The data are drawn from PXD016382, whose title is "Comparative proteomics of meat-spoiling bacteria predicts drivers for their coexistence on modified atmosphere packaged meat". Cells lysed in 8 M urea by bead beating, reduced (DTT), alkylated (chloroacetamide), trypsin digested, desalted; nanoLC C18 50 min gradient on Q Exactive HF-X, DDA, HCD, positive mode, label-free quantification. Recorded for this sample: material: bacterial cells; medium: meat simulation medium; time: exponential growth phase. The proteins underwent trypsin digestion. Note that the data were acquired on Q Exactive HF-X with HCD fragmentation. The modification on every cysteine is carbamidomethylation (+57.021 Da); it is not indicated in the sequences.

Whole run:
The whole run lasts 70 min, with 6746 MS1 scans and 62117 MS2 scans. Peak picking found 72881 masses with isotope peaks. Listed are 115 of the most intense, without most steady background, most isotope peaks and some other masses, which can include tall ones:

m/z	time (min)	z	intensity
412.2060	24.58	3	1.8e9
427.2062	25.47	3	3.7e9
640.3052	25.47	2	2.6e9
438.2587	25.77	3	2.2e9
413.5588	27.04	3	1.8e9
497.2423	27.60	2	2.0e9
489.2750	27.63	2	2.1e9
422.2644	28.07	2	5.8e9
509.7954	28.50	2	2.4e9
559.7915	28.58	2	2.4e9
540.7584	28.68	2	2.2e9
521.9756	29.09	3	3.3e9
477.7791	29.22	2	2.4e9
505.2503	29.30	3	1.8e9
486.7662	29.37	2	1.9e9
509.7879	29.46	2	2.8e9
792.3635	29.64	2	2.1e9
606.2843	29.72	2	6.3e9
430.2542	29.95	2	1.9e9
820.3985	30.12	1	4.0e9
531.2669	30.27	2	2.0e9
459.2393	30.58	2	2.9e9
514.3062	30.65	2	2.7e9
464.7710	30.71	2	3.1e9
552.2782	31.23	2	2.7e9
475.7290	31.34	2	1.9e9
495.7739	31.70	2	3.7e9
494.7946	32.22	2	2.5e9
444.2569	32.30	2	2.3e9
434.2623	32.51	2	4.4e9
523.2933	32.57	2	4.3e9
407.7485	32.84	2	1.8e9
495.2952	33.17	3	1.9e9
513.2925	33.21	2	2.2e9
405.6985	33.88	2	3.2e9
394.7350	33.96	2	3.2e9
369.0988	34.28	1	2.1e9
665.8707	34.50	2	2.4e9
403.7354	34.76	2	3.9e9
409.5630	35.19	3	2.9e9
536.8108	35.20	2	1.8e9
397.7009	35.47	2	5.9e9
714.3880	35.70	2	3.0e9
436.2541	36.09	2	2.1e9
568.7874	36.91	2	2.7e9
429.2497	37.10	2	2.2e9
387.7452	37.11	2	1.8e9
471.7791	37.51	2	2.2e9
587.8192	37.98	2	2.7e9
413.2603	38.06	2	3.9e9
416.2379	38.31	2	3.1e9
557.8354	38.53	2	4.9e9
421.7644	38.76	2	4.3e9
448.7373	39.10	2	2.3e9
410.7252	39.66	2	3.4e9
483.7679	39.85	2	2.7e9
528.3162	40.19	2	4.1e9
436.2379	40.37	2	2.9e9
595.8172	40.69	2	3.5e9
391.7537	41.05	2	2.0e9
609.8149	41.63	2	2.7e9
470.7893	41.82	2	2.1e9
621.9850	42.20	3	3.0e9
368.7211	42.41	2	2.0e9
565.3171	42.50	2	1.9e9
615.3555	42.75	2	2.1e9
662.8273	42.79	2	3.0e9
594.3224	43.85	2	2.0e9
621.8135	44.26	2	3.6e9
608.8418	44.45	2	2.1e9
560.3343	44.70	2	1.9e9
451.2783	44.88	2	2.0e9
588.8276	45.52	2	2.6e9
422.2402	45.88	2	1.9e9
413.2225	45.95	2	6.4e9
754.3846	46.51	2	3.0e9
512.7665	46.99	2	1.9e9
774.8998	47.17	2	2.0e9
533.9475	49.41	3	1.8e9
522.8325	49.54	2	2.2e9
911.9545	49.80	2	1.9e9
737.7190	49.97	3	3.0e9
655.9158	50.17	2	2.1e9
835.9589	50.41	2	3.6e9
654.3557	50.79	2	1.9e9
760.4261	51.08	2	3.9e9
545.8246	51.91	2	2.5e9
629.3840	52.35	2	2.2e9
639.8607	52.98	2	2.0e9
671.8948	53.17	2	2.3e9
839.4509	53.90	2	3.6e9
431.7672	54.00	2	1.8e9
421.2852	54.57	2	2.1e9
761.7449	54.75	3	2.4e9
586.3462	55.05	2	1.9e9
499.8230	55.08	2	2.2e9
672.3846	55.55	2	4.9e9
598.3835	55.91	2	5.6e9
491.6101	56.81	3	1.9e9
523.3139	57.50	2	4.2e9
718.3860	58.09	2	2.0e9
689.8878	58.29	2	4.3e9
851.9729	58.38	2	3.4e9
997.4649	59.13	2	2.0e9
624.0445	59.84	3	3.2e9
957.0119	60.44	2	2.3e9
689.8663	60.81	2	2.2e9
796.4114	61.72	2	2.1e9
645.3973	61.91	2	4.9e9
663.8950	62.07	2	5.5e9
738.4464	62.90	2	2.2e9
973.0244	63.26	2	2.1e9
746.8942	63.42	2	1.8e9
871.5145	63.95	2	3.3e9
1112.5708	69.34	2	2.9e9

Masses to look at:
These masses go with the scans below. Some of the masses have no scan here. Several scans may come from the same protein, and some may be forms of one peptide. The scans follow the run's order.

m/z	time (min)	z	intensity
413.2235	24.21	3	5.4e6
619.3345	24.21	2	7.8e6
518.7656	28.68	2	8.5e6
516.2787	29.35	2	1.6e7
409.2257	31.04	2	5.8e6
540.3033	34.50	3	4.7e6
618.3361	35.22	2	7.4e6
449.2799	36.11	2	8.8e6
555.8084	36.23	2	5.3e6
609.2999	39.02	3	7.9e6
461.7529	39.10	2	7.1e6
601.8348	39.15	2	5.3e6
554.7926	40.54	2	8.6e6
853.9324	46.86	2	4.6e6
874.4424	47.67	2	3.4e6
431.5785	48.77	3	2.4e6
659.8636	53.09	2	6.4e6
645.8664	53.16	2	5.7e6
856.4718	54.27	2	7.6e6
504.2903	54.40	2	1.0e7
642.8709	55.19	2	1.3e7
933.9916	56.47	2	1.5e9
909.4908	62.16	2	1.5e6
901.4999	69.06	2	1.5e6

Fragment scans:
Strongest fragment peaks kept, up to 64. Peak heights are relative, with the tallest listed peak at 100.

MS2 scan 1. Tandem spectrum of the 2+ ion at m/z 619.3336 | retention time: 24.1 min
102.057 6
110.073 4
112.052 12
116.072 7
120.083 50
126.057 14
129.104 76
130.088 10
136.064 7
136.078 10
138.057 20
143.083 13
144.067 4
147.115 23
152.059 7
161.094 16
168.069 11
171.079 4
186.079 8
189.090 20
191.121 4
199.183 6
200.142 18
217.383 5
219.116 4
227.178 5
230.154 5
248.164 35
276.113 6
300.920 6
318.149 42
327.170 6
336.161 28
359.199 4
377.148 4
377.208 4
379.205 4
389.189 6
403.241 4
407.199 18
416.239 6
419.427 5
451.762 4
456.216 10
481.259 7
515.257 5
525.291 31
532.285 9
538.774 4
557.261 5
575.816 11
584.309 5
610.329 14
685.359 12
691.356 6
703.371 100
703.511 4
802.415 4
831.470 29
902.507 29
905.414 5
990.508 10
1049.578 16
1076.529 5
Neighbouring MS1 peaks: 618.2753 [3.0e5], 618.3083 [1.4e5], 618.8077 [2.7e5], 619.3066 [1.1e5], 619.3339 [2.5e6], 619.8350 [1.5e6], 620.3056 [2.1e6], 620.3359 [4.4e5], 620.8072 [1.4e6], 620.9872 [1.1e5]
Hits:
1. STFAKPTQETK [0.99]
Source protein: Nuclease SbcCD subunit C (CKN69_09355, A0A7Z8CXX8)
Peak annotations: 102.057 -> imm. E; 120.083 -> imm. F; 129.104 -> y1-H2O; 130.088 -> y1-NH3; 147.115 -> y1; 161.094 -> a2; 171.079 -> b2-H2O; 189.090 -> b2; 191.121 -> int FA-CO; 200.142 -> int AK; 219.116 -> int FA; 230.154 -> y2-H2O; 248.164 -> y2; 318.149 -> b3-H2O; 327.170 -> int PTQ; 336.161 -> b3; 359.199 -> y3-H2O; 377.208 -> y3; 379.205 -> a4; 389.189 -> b4-H2O; 407.199 -> b4; 416.239 -> y7^2; 451.762 -> y8^2; 456.216 -> int PTQE; 525.291 -> y9^2; 557.261 -> int PTQET; 575.816 -> y10^2; 610.329 -> precursor-H2O^2; 685.359 -> y6-H2O; 703.371 -> y6; 831.470 -> y7; 902.507 -> y8; 990.508 -> b9; 1049.578 -> y9

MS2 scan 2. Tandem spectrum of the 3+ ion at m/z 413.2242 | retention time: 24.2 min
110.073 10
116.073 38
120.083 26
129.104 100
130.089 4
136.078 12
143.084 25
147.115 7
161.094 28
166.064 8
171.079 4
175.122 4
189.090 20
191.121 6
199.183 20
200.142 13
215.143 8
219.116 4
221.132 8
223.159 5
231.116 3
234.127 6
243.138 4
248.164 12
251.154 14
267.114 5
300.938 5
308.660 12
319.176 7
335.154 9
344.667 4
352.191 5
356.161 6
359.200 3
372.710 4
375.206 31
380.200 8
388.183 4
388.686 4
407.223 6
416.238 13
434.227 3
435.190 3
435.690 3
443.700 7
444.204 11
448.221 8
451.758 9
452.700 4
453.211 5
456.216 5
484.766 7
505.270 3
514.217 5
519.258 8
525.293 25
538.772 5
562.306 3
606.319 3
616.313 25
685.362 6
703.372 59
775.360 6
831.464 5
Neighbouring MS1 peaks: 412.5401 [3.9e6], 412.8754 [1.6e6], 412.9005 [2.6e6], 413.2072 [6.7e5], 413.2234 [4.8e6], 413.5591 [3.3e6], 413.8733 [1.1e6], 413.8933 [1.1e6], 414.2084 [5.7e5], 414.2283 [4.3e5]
The same neutral mass as scan 1, in a different charge state and at about the same time. Recurring here: that scan's b2, y1, y2, y6, y7, y7^2, y8^2 and y9^2.
Hits:
1. STFAKPTQETK [0.99]
Source protein: Nuclease SbcCD subunit C (CKN69_09355, A0A7Z8CXX8)
Peak annotations: 116.073 -> y2-NH3^2; 120.083 -> imm. F; 129.104 -> y1-H2O; 130.089 -> y1-NH3; 147.115 -> y1; 161.094 -> a2; 171.079 -> b2-H2O; 189.090 -> b2; 248.164 -> y2; 352.191 -> y6^2; 359.200 -> y3-H2O; 407.223 -> precursor-H2O^3; 416.238 -> y7^2; 451.758 -> y8^2; 456.216 -> int PTQE; 505.270 -> y4; 525.293 -> y9^2; 606.319 -> y5; 685.362 -> y6-H2O; 703.372 -> y6; 831.464 -> y7
Probably mixed in: LHELKPAEGSR [z=3] - 175.122 -> y1; 251.154 -> b2; 319.176 -> y3; 380.200 -> b3; 448.221 -> y4; 519.258 -> y5; 616.313 -> y6

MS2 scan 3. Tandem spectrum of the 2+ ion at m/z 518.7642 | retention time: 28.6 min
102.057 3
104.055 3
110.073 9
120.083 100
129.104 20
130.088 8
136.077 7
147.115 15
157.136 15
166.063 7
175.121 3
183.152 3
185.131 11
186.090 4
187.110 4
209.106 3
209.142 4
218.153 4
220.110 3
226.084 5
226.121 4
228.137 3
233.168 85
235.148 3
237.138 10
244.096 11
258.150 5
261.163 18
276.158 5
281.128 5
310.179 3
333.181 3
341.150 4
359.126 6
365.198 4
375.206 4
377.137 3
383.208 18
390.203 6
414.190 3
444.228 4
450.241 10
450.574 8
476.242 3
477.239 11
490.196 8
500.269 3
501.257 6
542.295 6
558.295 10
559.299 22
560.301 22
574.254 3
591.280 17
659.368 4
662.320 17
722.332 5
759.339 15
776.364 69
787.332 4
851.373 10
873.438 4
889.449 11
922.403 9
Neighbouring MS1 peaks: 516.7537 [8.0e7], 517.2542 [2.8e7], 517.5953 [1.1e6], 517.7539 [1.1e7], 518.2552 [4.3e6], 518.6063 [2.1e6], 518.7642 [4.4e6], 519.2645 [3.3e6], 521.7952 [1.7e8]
Hits:
1. FLNANSNEK [0.99]
Source protein: Nuclease SbcCD subunit C (CKN69_09355, A0A7Z8CXX8)
Peak annotations: 102.057 -> imm. E; 120.083 -> imm. F; 129.104 -> y1-H2O; 130.088 -> y1-NH3; 147.115 -> y1; 186.090 -> int NA; 226.084 -> int NE-H2O; 228.137 -> int LN; 233.168 -> a2; 244.096 -> int NE; 258.150 -> y2-H2O; 261.163 -> b2; 276.158 -> y2; 375.206 -> b3; 390.203 -> y3; 477.239 -> y4; 574.254 -> y5-NH3; 591.280 -> y5; 662.320 -> y6; 759.339 -> y7-NH3; 776.364 -> y7; 889.449 -> y8

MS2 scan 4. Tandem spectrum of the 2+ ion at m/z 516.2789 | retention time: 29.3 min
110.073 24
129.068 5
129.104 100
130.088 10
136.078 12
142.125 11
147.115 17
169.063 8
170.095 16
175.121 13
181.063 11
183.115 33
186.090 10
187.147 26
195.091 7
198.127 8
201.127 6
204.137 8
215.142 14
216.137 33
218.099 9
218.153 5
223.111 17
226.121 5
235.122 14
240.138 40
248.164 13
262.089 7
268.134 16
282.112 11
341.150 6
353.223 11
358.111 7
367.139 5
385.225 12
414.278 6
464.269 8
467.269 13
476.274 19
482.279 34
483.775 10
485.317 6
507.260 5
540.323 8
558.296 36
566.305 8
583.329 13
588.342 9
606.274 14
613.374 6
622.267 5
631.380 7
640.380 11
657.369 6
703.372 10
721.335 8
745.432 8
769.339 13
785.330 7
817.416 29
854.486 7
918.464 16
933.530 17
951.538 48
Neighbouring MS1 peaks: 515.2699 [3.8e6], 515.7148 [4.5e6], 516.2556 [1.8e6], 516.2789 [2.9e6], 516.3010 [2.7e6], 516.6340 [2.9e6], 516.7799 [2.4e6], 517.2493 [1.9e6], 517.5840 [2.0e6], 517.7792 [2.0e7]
Hits:
1. LTNDAEQLK [0.85]
Source protein: Nuclease SbcCD subunit C (CKN69_09355, A0A7Z8CXX8)
Peak annotations: 129.104 -> y1-H2O; 130.088 -> y1-NH3; 147.115 -> y1; 187.147 -> a2; 215.142 -> b2; 588.342 -> y5; 703.372 -> y6; 817.416 -> y7; 918.464 -> y8

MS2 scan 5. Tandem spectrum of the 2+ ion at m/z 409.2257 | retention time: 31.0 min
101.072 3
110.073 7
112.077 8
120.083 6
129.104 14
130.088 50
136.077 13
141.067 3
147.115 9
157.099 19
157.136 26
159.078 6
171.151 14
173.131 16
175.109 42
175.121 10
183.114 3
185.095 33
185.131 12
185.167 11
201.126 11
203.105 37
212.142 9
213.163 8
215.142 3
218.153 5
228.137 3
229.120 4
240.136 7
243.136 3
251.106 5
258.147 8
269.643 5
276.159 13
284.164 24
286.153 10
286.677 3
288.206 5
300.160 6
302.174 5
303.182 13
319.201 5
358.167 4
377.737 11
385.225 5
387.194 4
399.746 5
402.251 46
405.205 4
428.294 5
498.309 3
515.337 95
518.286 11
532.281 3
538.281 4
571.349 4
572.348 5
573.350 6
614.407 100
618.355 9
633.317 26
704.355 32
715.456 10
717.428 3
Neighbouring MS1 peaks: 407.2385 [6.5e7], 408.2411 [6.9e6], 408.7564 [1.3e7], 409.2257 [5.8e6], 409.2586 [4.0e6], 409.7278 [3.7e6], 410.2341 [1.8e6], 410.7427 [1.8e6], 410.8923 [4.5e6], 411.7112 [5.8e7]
Hits:
1. LADLEEK [0.99]
Source protein: Nuclease SbcCD subunit C (CKN69_09355, A0A7Z8CXX8)
Peak annotations: 129.104 -> y1-H2O; 130.088 -> y1-NH3; 147.115 -> y1; 157.136 -> a2; 185.131 -> b2; 258.147 -> y2-H2O; 276.159 -> y2; 300.160 -> b3; 358.167 -> int DLE; 387.194 -> y3-H2O; 405.205 -> y3; 518.286 -> y4; 633.317 -> y5; 704.355 -> y6
Probably mixed in: TTVLVQR [z=2] - 175.121 -> y1; 203.105 -> b2; 302.174 -> b3; 303.182 -> y2; 402.251 -> y3; 515.337 -> y4; 614.407 -> y5; 715.456 -> y6

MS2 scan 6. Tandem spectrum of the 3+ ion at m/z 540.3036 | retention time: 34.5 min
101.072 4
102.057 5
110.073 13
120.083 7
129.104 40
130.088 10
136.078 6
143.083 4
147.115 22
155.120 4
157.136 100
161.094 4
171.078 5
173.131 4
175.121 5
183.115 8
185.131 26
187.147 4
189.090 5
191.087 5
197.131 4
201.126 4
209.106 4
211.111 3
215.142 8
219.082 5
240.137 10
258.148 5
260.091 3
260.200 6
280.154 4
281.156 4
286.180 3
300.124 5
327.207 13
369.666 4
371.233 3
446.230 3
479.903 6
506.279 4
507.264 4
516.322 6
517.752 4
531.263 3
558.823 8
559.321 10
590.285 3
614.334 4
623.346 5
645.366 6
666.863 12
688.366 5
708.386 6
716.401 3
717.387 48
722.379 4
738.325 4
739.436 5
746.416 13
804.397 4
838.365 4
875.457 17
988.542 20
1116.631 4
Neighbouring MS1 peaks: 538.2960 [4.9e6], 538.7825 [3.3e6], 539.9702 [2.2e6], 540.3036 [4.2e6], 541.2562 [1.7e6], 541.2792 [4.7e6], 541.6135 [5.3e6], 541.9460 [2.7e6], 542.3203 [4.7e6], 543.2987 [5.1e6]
Hits:
1. AITSEKLETEQQLK at M+1 [0.99]
Source protein: Nuclease SbcCD subunit C (CKN69_09355, A0A7Z8CXX8)
Peak annotations: 101.072 -> imm. Q; 102.057 -> imm. E; 129.104 -> y1-H2O; 130.088 -> y1-NH3; 147.115 -> y1; 157.136 -> a2; 161.094 -> int TS-CO; 171.078 -> int TS-H2O; 185.131 -> b2; 187.147 -> int IT-CO; 189.090 -> int TS; 197.131 -> int IT-H2O; 215.142 -> int IT; 240.137 -> int EK-H2O; 258.148 -> int EK; 260.200 -> y2; 286.180 -> b3; 371.233 -> y3-NH3; 446.230 -> int TSEK; 516.322 -> y4; 558.823 -> y9^2; 559.321 -> y9^2 13C; 623.346 -> y10^2; 645.366 -> y5; 666.863 -> y11^2; 708.386 -> y12-H2O^2; 717.387 -> y12^2; 746.416 -> y6; 875.457 -> y7; 988.542 -> y8; 1116.631 -> y9

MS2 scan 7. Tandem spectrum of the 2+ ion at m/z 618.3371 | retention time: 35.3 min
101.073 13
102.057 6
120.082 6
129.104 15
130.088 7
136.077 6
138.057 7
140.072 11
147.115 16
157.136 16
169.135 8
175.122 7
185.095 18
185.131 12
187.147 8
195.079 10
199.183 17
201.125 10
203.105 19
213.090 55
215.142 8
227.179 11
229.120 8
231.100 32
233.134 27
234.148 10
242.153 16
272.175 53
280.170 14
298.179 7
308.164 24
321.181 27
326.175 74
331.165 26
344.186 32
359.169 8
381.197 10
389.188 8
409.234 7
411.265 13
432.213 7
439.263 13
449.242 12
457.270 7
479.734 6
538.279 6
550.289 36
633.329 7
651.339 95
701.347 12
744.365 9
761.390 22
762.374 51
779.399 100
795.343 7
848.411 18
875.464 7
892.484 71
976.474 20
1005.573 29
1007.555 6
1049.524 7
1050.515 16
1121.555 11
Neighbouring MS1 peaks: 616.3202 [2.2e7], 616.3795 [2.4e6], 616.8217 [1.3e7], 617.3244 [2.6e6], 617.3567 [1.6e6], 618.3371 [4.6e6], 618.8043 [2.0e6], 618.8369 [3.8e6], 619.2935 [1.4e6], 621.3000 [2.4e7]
Hits:
1. ETLLQTTQSSK [0.99]
Source protein: Nuclease SbcCD subunit C (CKN69_09355, A0A7Z8CXX8)
Peak annotations: 101.073 -> imm. Q; 102.057 -> a1; 129.104 -> y1-H2O; 130.088 -> y1-NH3; 147.115 -> y1; 187.147 -> int TL-CO; 199.183 -> int LL-CO; 203.105 -> a2; 213.090 -> b2-H2O; 215.142 -> int TL; 227.179 -> int LL; 231.100 -> b2; 234.148 -> y2; 242.153 -> int LQ; 321.181 -> y3; 326.175 -> y6^2; 331.165 -> int QTT; 344.186 -> b3; 381.197 -> y7-H2O^2; 432.213 -> y4-NH3; 439.263 -> b4-H2O; 449.242 -> y4; 457.270 -> b4; 550.289 -> y5; 633.329 -> y6-H2O; 651.339 -> y6; 761.390 -> y7-H2O; 762.374 -> y7-NH3; 779.399 -> y7; 875.464 -> y8-NH3; 892.484 -> y8; 1005.573 -> y9
Probably mixed in: M(ox)IQFYEHPR [z=2] - 175.122 -> y1; 272.175 -> y2; 389.188 -> b3; 409.234 -> y3; 538.279 -> y4; 701.347 -> y5; 848.411 -> y6; 976.474 -> y7

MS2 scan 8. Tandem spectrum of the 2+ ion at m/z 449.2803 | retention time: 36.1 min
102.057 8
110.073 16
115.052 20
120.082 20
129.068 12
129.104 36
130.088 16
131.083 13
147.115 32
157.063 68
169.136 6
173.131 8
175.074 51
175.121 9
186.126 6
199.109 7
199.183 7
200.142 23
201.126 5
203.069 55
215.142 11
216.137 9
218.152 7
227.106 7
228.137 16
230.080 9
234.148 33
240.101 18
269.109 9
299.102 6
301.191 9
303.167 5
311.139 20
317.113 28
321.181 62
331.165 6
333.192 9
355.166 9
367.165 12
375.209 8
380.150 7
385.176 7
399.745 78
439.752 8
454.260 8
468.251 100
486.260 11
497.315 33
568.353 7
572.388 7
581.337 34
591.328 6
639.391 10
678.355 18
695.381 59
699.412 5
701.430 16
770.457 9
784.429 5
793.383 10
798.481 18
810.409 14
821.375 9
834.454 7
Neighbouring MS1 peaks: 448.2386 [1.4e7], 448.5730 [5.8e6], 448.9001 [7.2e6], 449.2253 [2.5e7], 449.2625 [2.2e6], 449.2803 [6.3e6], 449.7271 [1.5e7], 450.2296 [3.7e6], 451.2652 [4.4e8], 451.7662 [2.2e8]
Hits:
1. VPEQILAK [0.99]
Source protein: Nuclease SbcCD subunit C (CKN69_09355, A0A7Z8CXX8)
Peak annotations: 102.057 -> imm. E; 129.104 -> y1-H2O; 130.088 -> y1-NH3; 147.115 -> y1; 169.136 -> a2; 200.142 -> y2-H2O; 201.126 -> y2-NH3; 218.152 -> y2; 399.745 -> y7^2; 572.388 -> y5; 701.430 -> y6; 798.481 -> y7
Probably mixed in: SDNIFSSK [z=2] - 203.069 -> b2; 234.148 -> y2; 317.113 -> b3; 321.181 -> y3; 468.251 -> y4; 581.337 -> y5; 695.381 -> y6; 810.409 -> y7

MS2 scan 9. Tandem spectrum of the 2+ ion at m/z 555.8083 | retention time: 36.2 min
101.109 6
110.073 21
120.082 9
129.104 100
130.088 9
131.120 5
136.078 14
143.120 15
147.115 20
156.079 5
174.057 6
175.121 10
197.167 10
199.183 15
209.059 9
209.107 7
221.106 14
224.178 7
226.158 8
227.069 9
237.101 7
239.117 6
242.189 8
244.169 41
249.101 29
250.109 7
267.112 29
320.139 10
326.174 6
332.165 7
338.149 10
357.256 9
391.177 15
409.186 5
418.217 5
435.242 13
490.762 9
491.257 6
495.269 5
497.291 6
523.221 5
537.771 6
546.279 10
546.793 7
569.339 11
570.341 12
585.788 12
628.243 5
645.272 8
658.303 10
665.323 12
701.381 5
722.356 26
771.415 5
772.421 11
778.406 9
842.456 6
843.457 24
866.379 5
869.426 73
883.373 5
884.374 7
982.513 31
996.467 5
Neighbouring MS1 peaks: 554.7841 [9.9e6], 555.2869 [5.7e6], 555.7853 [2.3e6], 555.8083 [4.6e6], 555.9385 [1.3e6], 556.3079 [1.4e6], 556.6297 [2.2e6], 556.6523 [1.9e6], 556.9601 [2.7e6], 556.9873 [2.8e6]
Hits:
1. KLFGTEPYR [0.99]
Source protein: Nuclease SbcCD subunit C (CKN69_09355, A0A7Z8CXX8)
Peak annotations: 101.109 -> a1; 120.082 -> imm. F; 136.078 -> imm. Y; 175.121 -> y1; 224.178 -> b2-H2O; 242.189 -> b2; 418.217 -> y3-NH3; 435.242 -> y3; 546.279 -> y4-H2O; 722.356 -> y6; 869.426 -> y7; 982.513 -> y8
Probably mixed in: EHAAMPDLPK [z=2] - 147.115 -> y1; 244.169 -> y2; 267.112 -> b2; 338.149 -> b3; 357.256 -> y3; 409.186 -> b4; 569.339 -> y5; 771.415 -> y7; 842.456 -> y8

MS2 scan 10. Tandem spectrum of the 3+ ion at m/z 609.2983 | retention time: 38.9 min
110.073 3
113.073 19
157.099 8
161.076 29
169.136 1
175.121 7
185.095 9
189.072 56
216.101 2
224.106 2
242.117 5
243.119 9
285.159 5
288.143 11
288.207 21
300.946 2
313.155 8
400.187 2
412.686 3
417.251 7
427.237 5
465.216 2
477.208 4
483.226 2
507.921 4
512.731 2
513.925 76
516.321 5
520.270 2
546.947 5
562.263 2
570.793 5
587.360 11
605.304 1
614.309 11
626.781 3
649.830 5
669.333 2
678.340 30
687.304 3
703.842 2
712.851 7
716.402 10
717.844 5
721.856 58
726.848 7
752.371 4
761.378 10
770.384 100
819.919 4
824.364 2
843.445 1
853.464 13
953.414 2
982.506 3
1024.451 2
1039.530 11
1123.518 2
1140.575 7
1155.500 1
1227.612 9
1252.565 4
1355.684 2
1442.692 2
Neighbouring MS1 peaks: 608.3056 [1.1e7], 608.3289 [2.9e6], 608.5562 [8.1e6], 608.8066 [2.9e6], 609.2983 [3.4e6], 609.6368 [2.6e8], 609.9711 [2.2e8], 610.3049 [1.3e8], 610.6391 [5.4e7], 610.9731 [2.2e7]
Hits:
1. ATDSYFSAEPPQEINR at M+1 [0.30]
Source protein: a variant or close relative of Nuclease SbcCD subunit C (CKN69_09355, A0A7Z8CXX8), if the peptide is right
Peak annotations: 175.121 -> y1; 427.237 -> y7^2; 570.793 -> y10^2; 853.464 -> y7; 982.506 -> y8; 1140.575 -> y10

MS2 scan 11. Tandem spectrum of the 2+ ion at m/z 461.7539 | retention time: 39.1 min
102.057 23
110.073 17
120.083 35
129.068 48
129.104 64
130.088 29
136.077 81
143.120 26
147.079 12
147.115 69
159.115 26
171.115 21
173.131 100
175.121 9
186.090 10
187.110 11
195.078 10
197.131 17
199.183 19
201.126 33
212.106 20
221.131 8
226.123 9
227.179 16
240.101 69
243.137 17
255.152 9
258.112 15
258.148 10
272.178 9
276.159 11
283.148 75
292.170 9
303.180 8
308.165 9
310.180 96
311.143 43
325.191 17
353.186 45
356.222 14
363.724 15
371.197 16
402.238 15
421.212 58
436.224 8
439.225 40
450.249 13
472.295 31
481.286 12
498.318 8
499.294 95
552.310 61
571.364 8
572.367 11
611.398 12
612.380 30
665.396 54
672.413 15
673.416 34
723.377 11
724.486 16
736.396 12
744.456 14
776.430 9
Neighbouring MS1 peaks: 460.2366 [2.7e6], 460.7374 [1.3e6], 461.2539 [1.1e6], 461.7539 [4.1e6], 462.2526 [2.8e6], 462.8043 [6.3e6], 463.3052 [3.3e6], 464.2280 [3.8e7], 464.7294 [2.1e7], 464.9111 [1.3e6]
Hits:
1. EQLLEYK [0.99]
Source protein: Nuclease SbcCD subunit C (CKN69_09355, A0A7Z8CXX8)
Peak annotations: 102.057 -> a1; 129.104 -> y1-H2O; 130.088 -> y1-NH3; 136.077 -> imm. Y; 147.115 -> y1; 240.101 -> b2-H2O; 258.112 -> b2; 292.170 -> y2-H2O; 310.180 -> y2; 353.186 -> b3-H2O; 356.222 -> int LLE; 371.197 -> b3; 421.212 -> y3-H2O; 439.225 -> y3; 552.310 -> y4; 665.396 -> y5; 776.430 -> y6-NH3

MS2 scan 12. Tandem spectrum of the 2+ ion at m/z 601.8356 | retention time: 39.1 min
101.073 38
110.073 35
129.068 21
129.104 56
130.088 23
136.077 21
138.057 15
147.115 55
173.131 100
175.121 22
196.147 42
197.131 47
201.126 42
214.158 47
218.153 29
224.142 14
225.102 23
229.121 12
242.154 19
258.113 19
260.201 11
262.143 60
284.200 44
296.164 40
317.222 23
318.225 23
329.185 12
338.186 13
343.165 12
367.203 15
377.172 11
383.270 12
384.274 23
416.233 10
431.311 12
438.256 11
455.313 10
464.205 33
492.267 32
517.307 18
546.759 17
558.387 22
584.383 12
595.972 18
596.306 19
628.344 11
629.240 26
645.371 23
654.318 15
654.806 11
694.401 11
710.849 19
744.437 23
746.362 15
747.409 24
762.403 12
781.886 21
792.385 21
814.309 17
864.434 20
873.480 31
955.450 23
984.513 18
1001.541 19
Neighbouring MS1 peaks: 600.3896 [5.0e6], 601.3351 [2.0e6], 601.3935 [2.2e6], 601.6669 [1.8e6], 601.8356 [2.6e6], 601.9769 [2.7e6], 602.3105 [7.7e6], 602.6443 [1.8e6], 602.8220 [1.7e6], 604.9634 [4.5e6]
Hits:
1. SLQEVQEQLK at M+1 [0.99]
Source protein: Nuclease SbcCD subunit C (CKN69_09355, A0A7Z8CXX8)
Peak annotations: 101.073 -> imm. Q; 129.104 -> y1-H2O; 130.088 -> y1-NH3; 147.115 -> y1; 173.131 -> a2; 201.126 -> b2; 260.201 -> y2; 329.185 -> b3; 492.267 -> y8-H2O^2; 517.307 -> y4; 628.344 -> y5-NH3; 645.371 -> y5; 744.437 -> y6; 873.480 -> y7; 984.513 -> y8-NH3; 1001.541 -> y8

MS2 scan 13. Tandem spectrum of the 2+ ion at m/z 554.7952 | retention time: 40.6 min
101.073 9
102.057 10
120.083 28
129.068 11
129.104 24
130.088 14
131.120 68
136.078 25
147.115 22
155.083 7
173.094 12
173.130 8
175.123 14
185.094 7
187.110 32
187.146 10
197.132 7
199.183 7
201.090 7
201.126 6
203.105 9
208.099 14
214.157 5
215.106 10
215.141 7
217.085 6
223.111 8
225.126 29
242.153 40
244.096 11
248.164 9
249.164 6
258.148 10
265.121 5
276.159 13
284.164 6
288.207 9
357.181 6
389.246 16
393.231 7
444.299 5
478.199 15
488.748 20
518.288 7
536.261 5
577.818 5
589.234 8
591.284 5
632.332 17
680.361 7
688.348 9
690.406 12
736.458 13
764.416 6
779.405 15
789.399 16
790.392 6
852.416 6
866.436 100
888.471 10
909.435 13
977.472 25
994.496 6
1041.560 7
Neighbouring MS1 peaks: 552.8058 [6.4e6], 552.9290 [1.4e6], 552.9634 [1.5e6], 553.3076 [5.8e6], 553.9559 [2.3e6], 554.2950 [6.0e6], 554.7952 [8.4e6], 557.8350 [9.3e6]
Hits:
1. LQSFNELEK at M+1 [0.99]
Source protein: Nuclease SbcCD subunit C (CKN69_09355, A0A7Z8CXX8)
Peak annotations: 101.073 -> imm. Q; 102.057 -> imm. E; 120.083 -> imm. F; 129.104 -> y1-H2O; 130.088 -> y1-NH3; 147.115 -> y1; 214.157 -> a2; 225.126 -> b2-NH3; 242.153 -> b2; 244.096 -> int NE; 258.148 -> y2-H2O; 276.159 -> y2; 357.181 -> int NEL; 389.246 -> y3; 478.199 -> int SFNE; 488.748 -> y8-H2O^2; 518.288 -> y4; 632.332 -> y5; 779.405 -> y6; 866.436 -> y7; 977.472 -> y8-NH3; 994.496 -> y8

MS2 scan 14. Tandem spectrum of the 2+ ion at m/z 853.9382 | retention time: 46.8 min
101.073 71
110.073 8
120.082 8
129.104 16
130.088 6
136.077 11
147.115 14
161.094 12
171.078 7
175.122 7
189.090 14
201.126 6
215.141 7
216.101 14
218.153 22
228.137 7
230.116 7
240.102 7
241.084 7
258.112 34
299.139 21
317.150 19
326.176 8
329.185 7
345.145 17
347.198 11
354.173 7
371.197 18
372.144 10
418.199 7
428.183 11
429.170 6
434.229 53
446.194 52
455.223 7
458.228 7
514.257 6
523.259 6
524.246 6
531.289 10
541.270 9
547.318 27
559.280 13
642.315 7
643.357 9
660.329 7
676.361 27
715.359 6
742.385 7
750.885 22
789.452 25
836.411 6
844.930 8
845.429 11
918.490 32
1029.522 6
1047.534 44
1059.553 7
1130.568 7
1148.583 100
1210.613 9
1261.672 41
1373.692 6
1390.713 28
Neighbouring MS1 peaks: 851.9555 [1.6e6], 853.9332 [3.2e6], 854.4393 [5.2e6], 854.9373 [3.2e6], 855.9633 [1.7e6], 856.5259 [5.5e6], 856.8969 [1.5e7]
Hits:
1. TSQELTEELEISEAK [0.90]
Source protein: Nuclease SbcCD subunit C (CKN69_09355, A0A7Z8CXX8)
Peak annotations: 101.073 -> imm. Q; 129.104 -> y1-H2O; 130.088 -> y1-NH3; 147.115 -> y1; 161.094 -> a2; 171.078 -> b2-H2O; 189.090 -> b2; 201.126 -> y2-NH3; 215.141 -> int LT; 216.101 -> int SQ; 218.153 -> y2; 230.116 -> int QE-CO; 240.102 -> int QE-H2O; 258.112 -> int QE; 299.139 -> b3-H2O; 317.150 -> b3; 329.185 -> y3-H2O; 345.145 -> int SQE; 347.198 -> y3; 371.197 -> int QEL; 418.199 -> a4; 428.183 -> b4-H2O; 429.170 -> b4-NH3; 434.229 -> y4; 446.194 -> b4; 458.228 -> int SQEL; 531.289 -> a5; 541.270 -> b5-H2O; 547.318 -> y5; 559.280 -> b5; 642.315 -> b6-H2O; 660.329 -> b6; 676.361 -> y6; 750.885 -> y13-H2O^2; 789.452 -> y7; 844.930 -> precursor-H2O^2; 845.429 -> precursor-H2O^2 13C; 918.490 -> y8; 1029.522 -> y9-H2O; 1047.534 -> y9; 1130.568 -> y10-H2O; 1148.583 -> y10; 1261.672 -> y11; 1373.692 -> y12-NH3; 1390.713 -> y12

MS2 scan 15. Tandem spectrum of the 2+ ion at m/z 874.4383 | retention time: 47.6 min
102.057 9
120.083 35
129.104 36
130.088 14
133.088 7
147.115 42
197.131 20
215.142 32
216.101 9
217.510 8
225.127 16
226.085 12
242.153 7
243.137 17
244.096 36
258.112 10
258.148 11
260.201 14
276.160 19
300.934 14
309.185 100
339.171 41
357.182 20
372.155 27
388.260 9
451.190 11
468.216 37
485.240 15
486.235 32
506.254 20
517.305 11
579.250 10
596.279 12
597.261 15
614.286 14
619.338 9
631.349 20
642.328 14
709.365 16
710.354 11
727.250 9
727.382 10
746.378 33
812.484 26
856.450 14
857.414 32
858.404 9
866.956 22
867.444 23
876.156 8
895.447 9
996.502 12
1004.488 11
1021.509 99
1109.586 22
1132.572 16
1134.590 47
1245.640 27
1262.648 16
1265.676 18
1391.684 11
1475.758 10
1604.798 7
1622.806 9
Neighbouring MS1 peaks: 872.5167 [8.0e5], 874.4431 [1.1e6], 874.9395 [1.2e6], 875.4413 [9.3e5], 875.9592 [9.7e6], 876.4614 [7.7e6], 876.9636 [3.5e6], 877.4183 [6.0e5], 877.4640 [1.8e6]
Hits:
1. ELNEQLFQDNEQLK [0.99]
Source protein: Nuclease SbcCD subunit C (CKN69_09355, A0A7Z8CXX8)
Peak annotations: 102.057 -> a1; 120.083 -> imm. F; 129.104 -> y1-H2O; 130.088 -> y1-NH3; 147.115 -> y1; 215.142 -> a2; 216.101 -> int NE-CO; 225.127 -> b2-H2O; 226.085 -> int NE-H2O; 242.153 -> int QL; 243.137 -> b2; 244.096 -> int NE; 258.112 -> int EQ; 260.201 -> y2; 339.171 -> b3-H2O; 357.182 -> b3; 372.155 -> int NEQ; 388.260 -> y3; 468.216 -> b4-H2O; 485.240 -> int LNEQ; 517.305 -> y4; 596.279 -> b5-H2O; 597.261 -> b5-NH3; 614.286 -> b5; 631.349 -> y5; 709.365 -> b6-H2O; 746.378 -> y6; 857.414 -> b7-NH3; 1004.488 -> y8-NH3; 1021.509 -> y8; 1134.590 -> y9; 1262.648 -> y10

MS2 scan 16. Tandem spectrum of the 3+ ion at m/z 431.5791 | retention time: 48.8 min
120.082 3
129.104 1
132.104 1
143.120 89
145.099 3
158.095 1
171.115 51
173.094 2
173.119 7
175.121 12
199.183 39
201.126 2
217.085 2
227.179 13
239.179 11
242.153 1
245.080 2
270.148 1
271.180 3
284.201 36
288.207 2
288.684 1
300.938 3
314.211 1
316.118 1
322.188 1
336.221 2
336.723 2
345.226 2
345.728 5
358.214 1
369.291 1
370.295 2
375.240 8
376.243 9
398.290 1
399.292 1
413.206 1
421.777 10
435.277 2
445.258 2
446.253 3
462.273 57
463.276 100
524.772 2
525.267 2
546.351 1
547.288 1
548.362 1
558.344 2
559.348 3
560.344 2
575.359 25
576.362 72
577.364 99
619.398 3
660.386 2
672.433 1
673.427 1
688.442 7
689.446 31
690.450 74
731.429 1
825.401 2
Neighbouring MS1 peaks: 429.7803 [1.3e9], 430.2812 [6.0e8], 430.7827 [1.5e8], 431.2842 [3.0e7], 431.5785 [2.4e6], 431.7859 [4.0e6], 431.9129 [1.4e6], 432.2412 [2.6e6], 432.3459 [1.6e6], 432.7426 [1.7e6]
Hits:
1. ILQLFMDKER [0.90]
Source protein: Nuclease SbcCD subunit C (CKN69_09355, A0A7Z8CXX8)
Peak annotations: 120.082 -> imm. F; 158.095 -> y1-NH3; 175.121 -> y1; 199.183 -> a2; 227.179 -> b2; 413.206 -> y6^2; 524.772 -> y8-H2O^2; 525.267 -> y8-NH3^2; 547.288 -> y4; 825.401 -> y6

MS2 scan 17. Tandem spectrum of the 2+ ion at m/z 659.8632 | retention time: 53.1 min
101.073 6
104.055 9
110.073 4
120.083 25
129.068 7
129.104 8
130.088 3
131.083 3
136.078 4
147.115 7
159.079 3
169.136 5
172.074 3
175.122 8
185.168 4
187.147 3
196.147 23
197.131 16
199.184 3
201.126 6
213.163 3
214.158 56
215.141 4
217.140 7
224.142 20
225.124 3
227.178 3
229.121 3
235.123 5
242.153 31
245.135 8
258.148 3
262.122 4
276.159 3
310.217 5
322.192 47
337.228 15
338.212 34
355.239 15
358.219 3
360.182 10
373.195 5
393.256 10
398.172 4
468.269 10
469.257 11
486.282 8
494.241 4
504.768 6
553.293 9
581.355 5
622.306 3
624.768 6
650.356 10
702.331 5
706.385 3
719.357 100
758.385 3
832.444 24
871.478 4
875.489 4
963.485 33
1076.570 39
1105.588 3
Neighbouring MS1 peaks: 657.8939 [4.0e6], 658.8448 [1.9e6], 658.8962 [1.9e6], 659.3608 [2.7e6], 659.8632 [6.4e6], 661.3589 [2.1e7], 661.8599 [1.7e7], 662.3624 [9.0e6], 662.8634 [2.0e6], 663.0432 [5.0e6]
Hits:
1. QIIMLPQGDFR at M+1 [0.99]
Source protein: Nuclease SbcCD subunit C (CKN69_09355, A0A7Z8CXX8)
Peak annotations: 101.073 -> a1; 104.055 -> imm. M; 120.083 -> imm. F; 175.122 -> y1; 199.184 -> int II-CO; 214.158 -> a2; 217.140 -> int IM-CO; 224.142 -> b2-H2O; 225.124 -> b2-NH3; 227.178 -> int II; 242.153 -> b2; 245.135 -> int IM; 322.192 -> y2; 337.228 -> b3-H2O; 338.212 -> b3-NH3; 355.239 -> b3; 358.219 -> int IIM; 360.182 -> y6^2; 398.172 -> int PQGD; 468.269 -> b4-H2O; 469.257 -> b4-NH3; 486.282 -> b4; 494.241 -> y4; 581.355 -> b5-H2O; 622.306 -> y5; 650.356 -> precursor-H2O^2; 702.331 -> y6-NH3; 719.357 -> y6; 832.444 -> y7; 963.485 -> y8; 1076.570 -> y9

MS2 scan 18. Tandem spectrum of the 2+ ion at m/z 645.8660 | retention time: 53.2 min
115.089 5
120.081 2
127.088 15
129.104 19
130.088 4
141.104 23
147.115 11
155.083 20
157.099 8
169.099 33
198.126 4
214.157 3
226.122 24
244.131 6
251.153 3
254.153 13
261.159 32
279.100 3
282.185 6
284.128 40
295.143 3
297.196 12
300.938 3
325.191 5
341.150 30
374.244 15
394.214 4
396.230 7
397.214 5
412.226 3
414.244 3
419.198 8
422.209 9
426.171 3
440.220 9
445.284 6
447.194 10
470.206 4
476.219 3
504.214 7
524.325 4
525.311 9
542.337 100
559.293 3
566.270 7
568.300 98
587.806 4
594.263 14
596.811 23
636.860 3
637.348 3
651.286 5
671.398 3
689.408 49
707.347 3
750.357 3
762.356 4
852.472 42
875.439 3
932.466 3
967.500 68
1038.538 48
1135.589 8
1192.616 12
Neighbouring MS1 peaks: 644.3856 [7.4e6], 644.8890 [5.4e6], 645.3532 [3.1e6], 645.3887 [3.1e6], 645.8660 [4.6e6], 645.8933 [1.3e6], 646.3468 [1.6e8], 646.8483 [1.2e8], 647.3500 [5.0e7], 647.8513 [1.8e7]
Hits: unknown

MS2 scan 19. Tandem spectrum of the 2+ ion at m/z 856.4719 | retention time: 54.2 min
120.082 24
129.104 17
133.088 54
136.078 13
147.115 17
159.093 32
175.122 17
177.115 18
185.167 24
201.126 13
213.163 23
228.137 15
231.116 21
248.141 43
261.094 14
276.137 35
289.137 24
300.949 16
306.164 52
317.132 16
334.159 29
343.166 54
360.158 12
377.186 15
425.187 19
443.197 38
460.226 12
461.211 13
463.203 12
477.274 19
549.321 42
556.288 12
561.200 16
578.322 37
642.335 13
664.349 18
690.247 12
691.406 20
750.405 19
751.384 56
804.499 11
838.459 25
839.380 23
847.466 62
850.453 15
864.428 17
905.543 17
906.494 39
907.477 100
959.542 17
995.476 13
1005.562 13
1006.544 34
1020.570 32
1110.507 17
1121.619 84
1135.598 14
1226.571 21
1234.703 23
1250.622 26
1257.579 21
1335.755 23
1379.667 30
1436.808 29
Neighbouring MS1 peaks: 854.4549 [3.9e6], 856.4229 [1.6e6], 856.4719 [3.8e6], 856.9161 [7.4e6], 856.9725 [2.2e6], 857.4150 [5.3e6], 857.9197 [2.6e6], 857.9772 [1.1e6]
Hits:
1. QFTTLTDTLLTTQTK [0.99]
Source protein: Nuclease SbcCD subunit C (CKN69_09355, A0A7Z8CXX8)
Peak annotations: 120.082 -> imm. F; 129.104 -> y1-H2O; 147.115 -> y1; 248.141 -> a2; 276.137 -> b2; 360.158 -> b3-NH3; 377.186 -> b3; 460.226 -> b4-H2O; 461.211 -> b4-NH3; 477.274 -> y4; 578.322 -> y5; 691.406 -> y6; 804.499 -> y7; 847.466 -> precursor-H2O^2; 905.543 -> y8; 1020.570 -> y9; 1121.619 -> y10; 1234.703 -> y11; 1335.755 -> y12; 1436.808 -> y13

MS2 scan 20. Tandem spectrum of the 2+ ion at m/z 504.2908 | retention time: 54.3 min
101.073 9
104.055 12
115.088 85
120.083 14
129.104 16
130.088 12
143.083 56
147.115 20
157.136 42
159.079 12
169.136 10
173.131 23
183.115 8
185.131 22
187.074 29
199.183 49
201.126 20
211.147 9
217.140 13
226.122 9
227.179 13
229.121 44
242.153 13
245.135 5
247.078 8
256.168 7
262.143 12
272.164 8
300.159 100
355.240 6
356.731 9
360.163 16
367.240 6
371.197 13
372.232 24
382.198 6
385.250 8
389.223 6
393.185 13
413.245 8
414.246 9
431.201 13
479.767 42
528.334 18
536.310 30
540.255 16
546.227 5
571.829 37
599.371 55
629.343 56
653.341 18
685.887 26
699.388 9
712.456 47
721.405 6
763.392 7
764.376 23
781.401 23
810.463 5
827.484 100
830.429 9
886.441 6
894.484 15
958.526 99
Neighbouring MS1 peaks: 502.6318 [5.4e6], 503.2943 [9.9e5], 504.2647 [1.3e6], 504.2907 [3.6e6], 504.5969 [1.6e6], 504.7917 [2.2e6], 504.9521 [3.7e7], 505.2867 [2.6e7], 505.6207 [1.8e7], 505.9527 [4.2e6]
Against scan 16, the neutral mass is about 285.15 Da lighter. Recurring here: that scan's b2. Shifted by that mass: that scan's y4 to 262.143 (y2 here), y6 to 540.255 (y4 here).
Hits:
1. ILQLFMDK [0.99]
Source protein: Nuclease SbcCD subunit C (CKN69_09355, A0A7Z8CXX8)
Peak annotations: 101.073 -> imm. Q; 104.055 -> imm. M; 120.083 -> imm. F; 129.104 -> y1-H2O; 130.088 -> y1-NH3; 147.115 -> y1; 199.183 -> a2; 227.179 -> b2; 262.143 -> y2; 355.240 -> b3; 382.198 -> y6-H2O^2; 393.185 -> y3; 540.255 -> y4; 653.341 -> y5; 763.392 -> y6-H2O; 764.376 -> y6-NH3; 781.401 -> y6; 894.484 -> y7
Probably mixed in: AALDALMDIARPQK [z=3] - 143.083 -> b2; 256.168 -> b3; 371.197 -> b4; 372.232 -> y3; 528.334 -> y4; 599.371 -> y5; 712.456 -> y6; 827.484 -> y7; 958.526 -> y8

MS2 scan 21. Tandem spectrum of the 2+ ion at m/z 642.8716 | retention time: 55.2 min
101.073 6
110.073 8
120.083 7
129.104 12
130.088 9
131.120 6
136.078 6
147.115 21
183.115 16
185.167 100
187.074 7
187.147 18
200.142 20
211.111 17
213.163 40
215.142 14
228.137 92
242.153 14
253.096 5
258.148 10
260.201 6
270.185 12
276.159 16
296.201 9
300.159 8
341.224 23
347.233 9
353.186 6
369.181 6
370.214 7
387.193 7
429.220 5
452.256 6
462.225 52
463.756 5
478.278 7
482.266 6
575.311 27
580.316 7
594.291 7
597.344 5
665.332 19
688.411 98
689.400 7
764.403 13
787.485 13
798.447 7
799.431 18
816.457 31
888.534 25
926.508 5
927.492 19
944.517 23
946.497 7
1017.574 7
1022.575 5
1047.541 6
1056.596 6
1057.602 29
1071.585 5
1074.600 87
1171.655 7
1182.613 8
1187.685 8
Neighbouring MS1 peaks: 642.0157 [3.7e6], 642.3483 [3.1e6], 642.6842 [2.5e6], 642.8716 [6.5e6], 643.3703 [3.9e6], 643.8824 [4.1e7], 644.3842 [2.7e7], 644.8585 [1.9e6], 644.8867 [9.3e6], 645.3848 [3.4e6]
Hits:
1. LNLQQLIGEEK [0.99]
Source protein: Nuclease SbcCD subunit C (CKN69_09355, A0A7Z8CXX8)
Peak annotations: 101.073 -> imm. Q; 129.104 -> y1-H2O; 130.088 -> y1-NH3; 147.115 -> y1; 187.074 -> int GE; 200.142 -> a2; 211.111 -> b2-NH3; 228.137 -> b2; 242.153 -> int LQ; 258.148 -> y2-H2O; 276.159 -> y2; 300.159 -> int IGE; 341.224 -> b3; 370.214 -> int LQQ; 387.193 -> y3-H2O; 452.256 -> b4-NH3; 462.225 -> y4; 463.756 -> y8-H2O^2; 575.311 -> y5; 580.316 -> b5-NH3; 597.344 -> b5; 798.447 -> y7-H2O; 799.431 -> y7-NH3; 816.457 -> y7; 926.508 -> y8-H2O; 927.492 -> y8-NH3; 944.517 -> y8; 1057.602 -> y9; 1171.655 -> y10
Probably mixed in: HDVIEAVLTSNQEDLIK [z=3] - 253.096 -> b2; 260.201 -> y2; 665.332 -> b6; 764.403 -> b7; 946.497 -> y8; 1047.541 -> y9

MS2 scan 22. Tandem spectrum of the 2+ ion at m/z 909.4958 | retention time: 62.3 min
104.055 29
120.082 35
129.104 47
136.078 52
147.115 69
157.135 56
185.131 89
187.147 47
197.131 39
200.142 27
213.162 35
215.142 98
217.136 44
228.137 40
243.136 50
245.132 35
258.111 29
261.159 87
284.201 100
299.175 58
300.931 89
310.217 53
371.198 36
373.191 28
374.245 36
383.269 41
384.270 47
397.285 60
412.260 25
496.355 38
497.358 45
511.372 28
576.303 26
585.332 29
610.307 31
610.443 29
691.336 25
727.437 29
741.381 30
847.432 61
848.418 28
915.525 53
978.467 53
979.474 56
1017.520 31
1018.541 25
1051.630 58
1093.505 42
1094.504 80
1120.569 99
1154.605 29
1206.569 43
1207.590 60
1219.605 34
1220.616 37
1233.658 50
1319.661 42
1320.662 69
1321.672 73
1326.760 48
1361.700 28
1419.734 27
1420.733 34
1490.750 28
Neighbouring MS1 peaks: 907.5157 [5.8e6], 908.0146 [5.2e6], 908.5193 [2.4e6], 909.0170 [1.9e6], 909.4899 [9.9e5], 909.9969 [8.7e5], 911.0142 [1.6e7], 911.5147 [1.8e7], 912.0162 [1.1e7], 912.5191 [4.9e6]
Hits:
1. ITIEQLDELM(ox)ELINK [0.99]
Source protein: Nuclease SbcCD subunit C (CKN69_09355, A0A7Z8CXX8)
Peak annotations: 104.055 -> imm. M; 129.104 -> y1-H2O; 147.115 -> y1; 187.147 -> a2; 197.131 -> b2-H2O; 215.142 -> b2; 261.159 -> y2; 310.217 -> b3-H2O; 371.198 -> int IEQ; 374.245 -> y3; 585.332 -> b5; 1120.569 -> y9; 1233.658 -> y10; 1490.750 -> y12

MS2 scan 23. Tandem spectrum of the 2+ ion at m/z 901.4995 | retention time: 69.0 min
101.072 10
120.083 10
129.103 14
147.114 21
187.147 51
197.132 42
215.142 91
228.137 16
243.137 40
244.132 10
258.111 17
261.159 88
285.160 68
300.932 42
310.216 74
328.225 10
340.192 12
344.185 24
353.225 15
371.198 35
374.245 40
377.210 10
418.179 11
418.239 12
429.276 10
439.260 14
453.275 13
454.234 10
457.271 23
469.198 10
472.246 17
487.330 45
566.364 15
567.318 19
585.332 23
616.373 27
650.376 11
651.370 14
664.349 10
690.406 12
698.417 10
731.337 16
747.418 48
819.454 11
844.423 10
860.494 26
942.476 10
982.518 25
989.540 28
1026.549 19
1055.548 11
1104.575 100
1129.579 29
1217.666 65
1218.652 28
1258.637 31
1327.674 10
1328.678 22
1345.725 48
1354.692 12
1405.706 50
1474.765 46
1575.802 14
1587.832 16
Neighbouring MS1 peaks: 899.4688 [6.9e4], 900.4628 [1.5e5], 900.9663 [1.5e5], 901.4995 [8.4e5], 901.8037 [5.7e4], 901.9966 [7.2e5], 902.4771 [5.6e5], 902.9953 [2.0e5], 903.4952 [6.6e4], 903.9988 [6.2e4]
Relative to scan 22, the neutral mass is about 15.99 Da lighter. Shared peaks include that scan's b2, b5, y1, y2 and y3. Moved by the same mass: scan 22's y9 to 1104.575, y10 to 1217.666, y12 to 1474.765.
Hits:
1. ITIEQLDELMELINK [0.99]
Source protein: Nuclease SbcCD subunit C (CKN69_09355, A0A7Z8CXX8)
Peak annotations: 101.072 -> imm. Q; 129.103 -> y1-H2O; 147.114 -> y1; 187.147 -> a2; 197.132 -> b2-H2O; 215.142 -> b2; 228.137 -> int IN; 243.137 -> int IE; 244.132 -> y2-NH3; 258.111 -> int EQ; 261.159 -> y2; 310.216 -> b3-H2O; 328.225 -> b3; 344.185 -> int TIE; 371.198 -> int IEQ; 374.245 -> y3; 429.276 -> a4; 439.260 -> b4-H2O; 457.271 -> b4; 472.246 -> int TIEQ; 487.330 -> y4; 567.318 -> b5-H2O; 585.332 -> b5; 616.373 -> y5; 698.417 -> b6; 747.418 -> y6; 860.494 -> y7; 989.540 -> y8; 1104.575 -> y9; 1217.666 -> y10; 1345.725 -> y11; 1474.765 -> y12

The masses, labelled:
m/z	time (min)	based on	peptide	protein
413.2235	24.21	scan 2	STFAKPTQETK	Nuclease SbcCD subunit C (A0A7Z8CXX8)
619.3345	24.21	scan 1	STFAKPTQETK	Nuclease SbcCD subunit C (A0A7Z8CXX8)
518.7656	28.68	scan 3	FLNANSNEK	Nuclease SbcCD subunit C (A0A7Z8CXX8)
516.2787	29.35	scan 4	LTNDAEQLK	Nuclease SbcCD subunit C (A0A7Z8CXX8)
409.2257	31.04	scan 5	LADLEEK	Nuclease SbcCD subunit C (A0A7Z8CXX8)
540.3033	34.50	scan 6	AITSEKLETEQQLK at M+1	Nuclease SbcCD subunit C (A0A7Z8CXX8)
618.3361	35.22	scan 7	ETLLQTTQSSK	Nuclease SbcCD subunit C (A0A7Z8CXX8)
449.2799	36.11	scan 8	VPEQILAK	Nuclease SbcCD subunit C (A0A7Z8CXX8)
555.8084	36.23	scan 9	KLFGTEPYR	Nuclease SbcCD subunit C (A0A7Z8CXX8)
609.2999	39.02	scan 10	ATDSYFSAEPPQEINR at M+1 (only a guess)	a variant or close relative of Nuclease SbcCD subunit C (A0A7Z8CXX8), if the peptide is right
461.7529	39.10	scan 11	EQLLEYK	Nuclease SbcCD subunit C (A0A7Z8CXX8)
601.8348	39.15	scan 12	SLQEVQEQLK at M+1	Nuclease SbcCD subunit C (A0A7Z8CXX8)
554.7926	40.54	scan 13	LQSFNELEK at M+1	Nuclease SbcCD subunit C (A0A7Z8CXX8)
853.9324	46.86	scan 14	TSQELTEELEISEAK	Nuclease SbcCD subunit C (A0A7Z8CXX8)
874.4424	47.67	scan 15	ELNEQLFQDNEQLK	Nuclease SbcCD subunit C (A0A7Z8CXX8)
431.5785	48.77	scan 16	ILQLFMDKER	Nuclease SbcCD subunit C (A0A7Z8CXX8)
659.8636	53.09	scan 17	QIIMLPQGDFR at M+1	Nuclease SbcCD subunit C (A0A7Z8CXX8)
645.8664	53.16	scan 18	unlabelled	-
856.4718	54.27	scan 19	QFTTLTDTLLTTQTK	Nuclease SbcCD subunit C (A0A7Z8CXX8)
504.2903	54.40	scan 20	ILQLFMDK	Nuclease SbcCD subunit C (A0A7Z8CXX8)
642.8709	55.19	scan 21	LNLQQLIGEEK	Nuclease SbcCD subunit C (A0A7Z8CXX8)
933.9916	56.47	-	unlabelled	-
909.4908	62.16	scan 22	ITIEQLDELM(ox)ELINK	Nuclease SbcCD subunit C (A0A7Z8CXX8)
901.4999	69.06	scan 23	ITIEQLDELMELINK	Nuclease SbcCD subunit C (A0A7Z8CXX8)

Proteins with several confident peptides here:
- Scans 1, 2, 3, 4, 5, 6, 7, 8, 9, 11, 12, 13, 14, 15, 16, 17, 19, 20, 21, 22 and 23: 19 peptides of Nuclease SbcCD subunit C (CKN69_09355, A0A7Z8CXX8). These scans cover residues 67-77, 94-101, 152-162, 164-172, 178-186, 279-297, 308-314, 342-355, 386-400, 433-448, 486-499, 543-557, 636-650, 652-673 and 794-803 of its 1044 residues. Scan 10 may belong here too.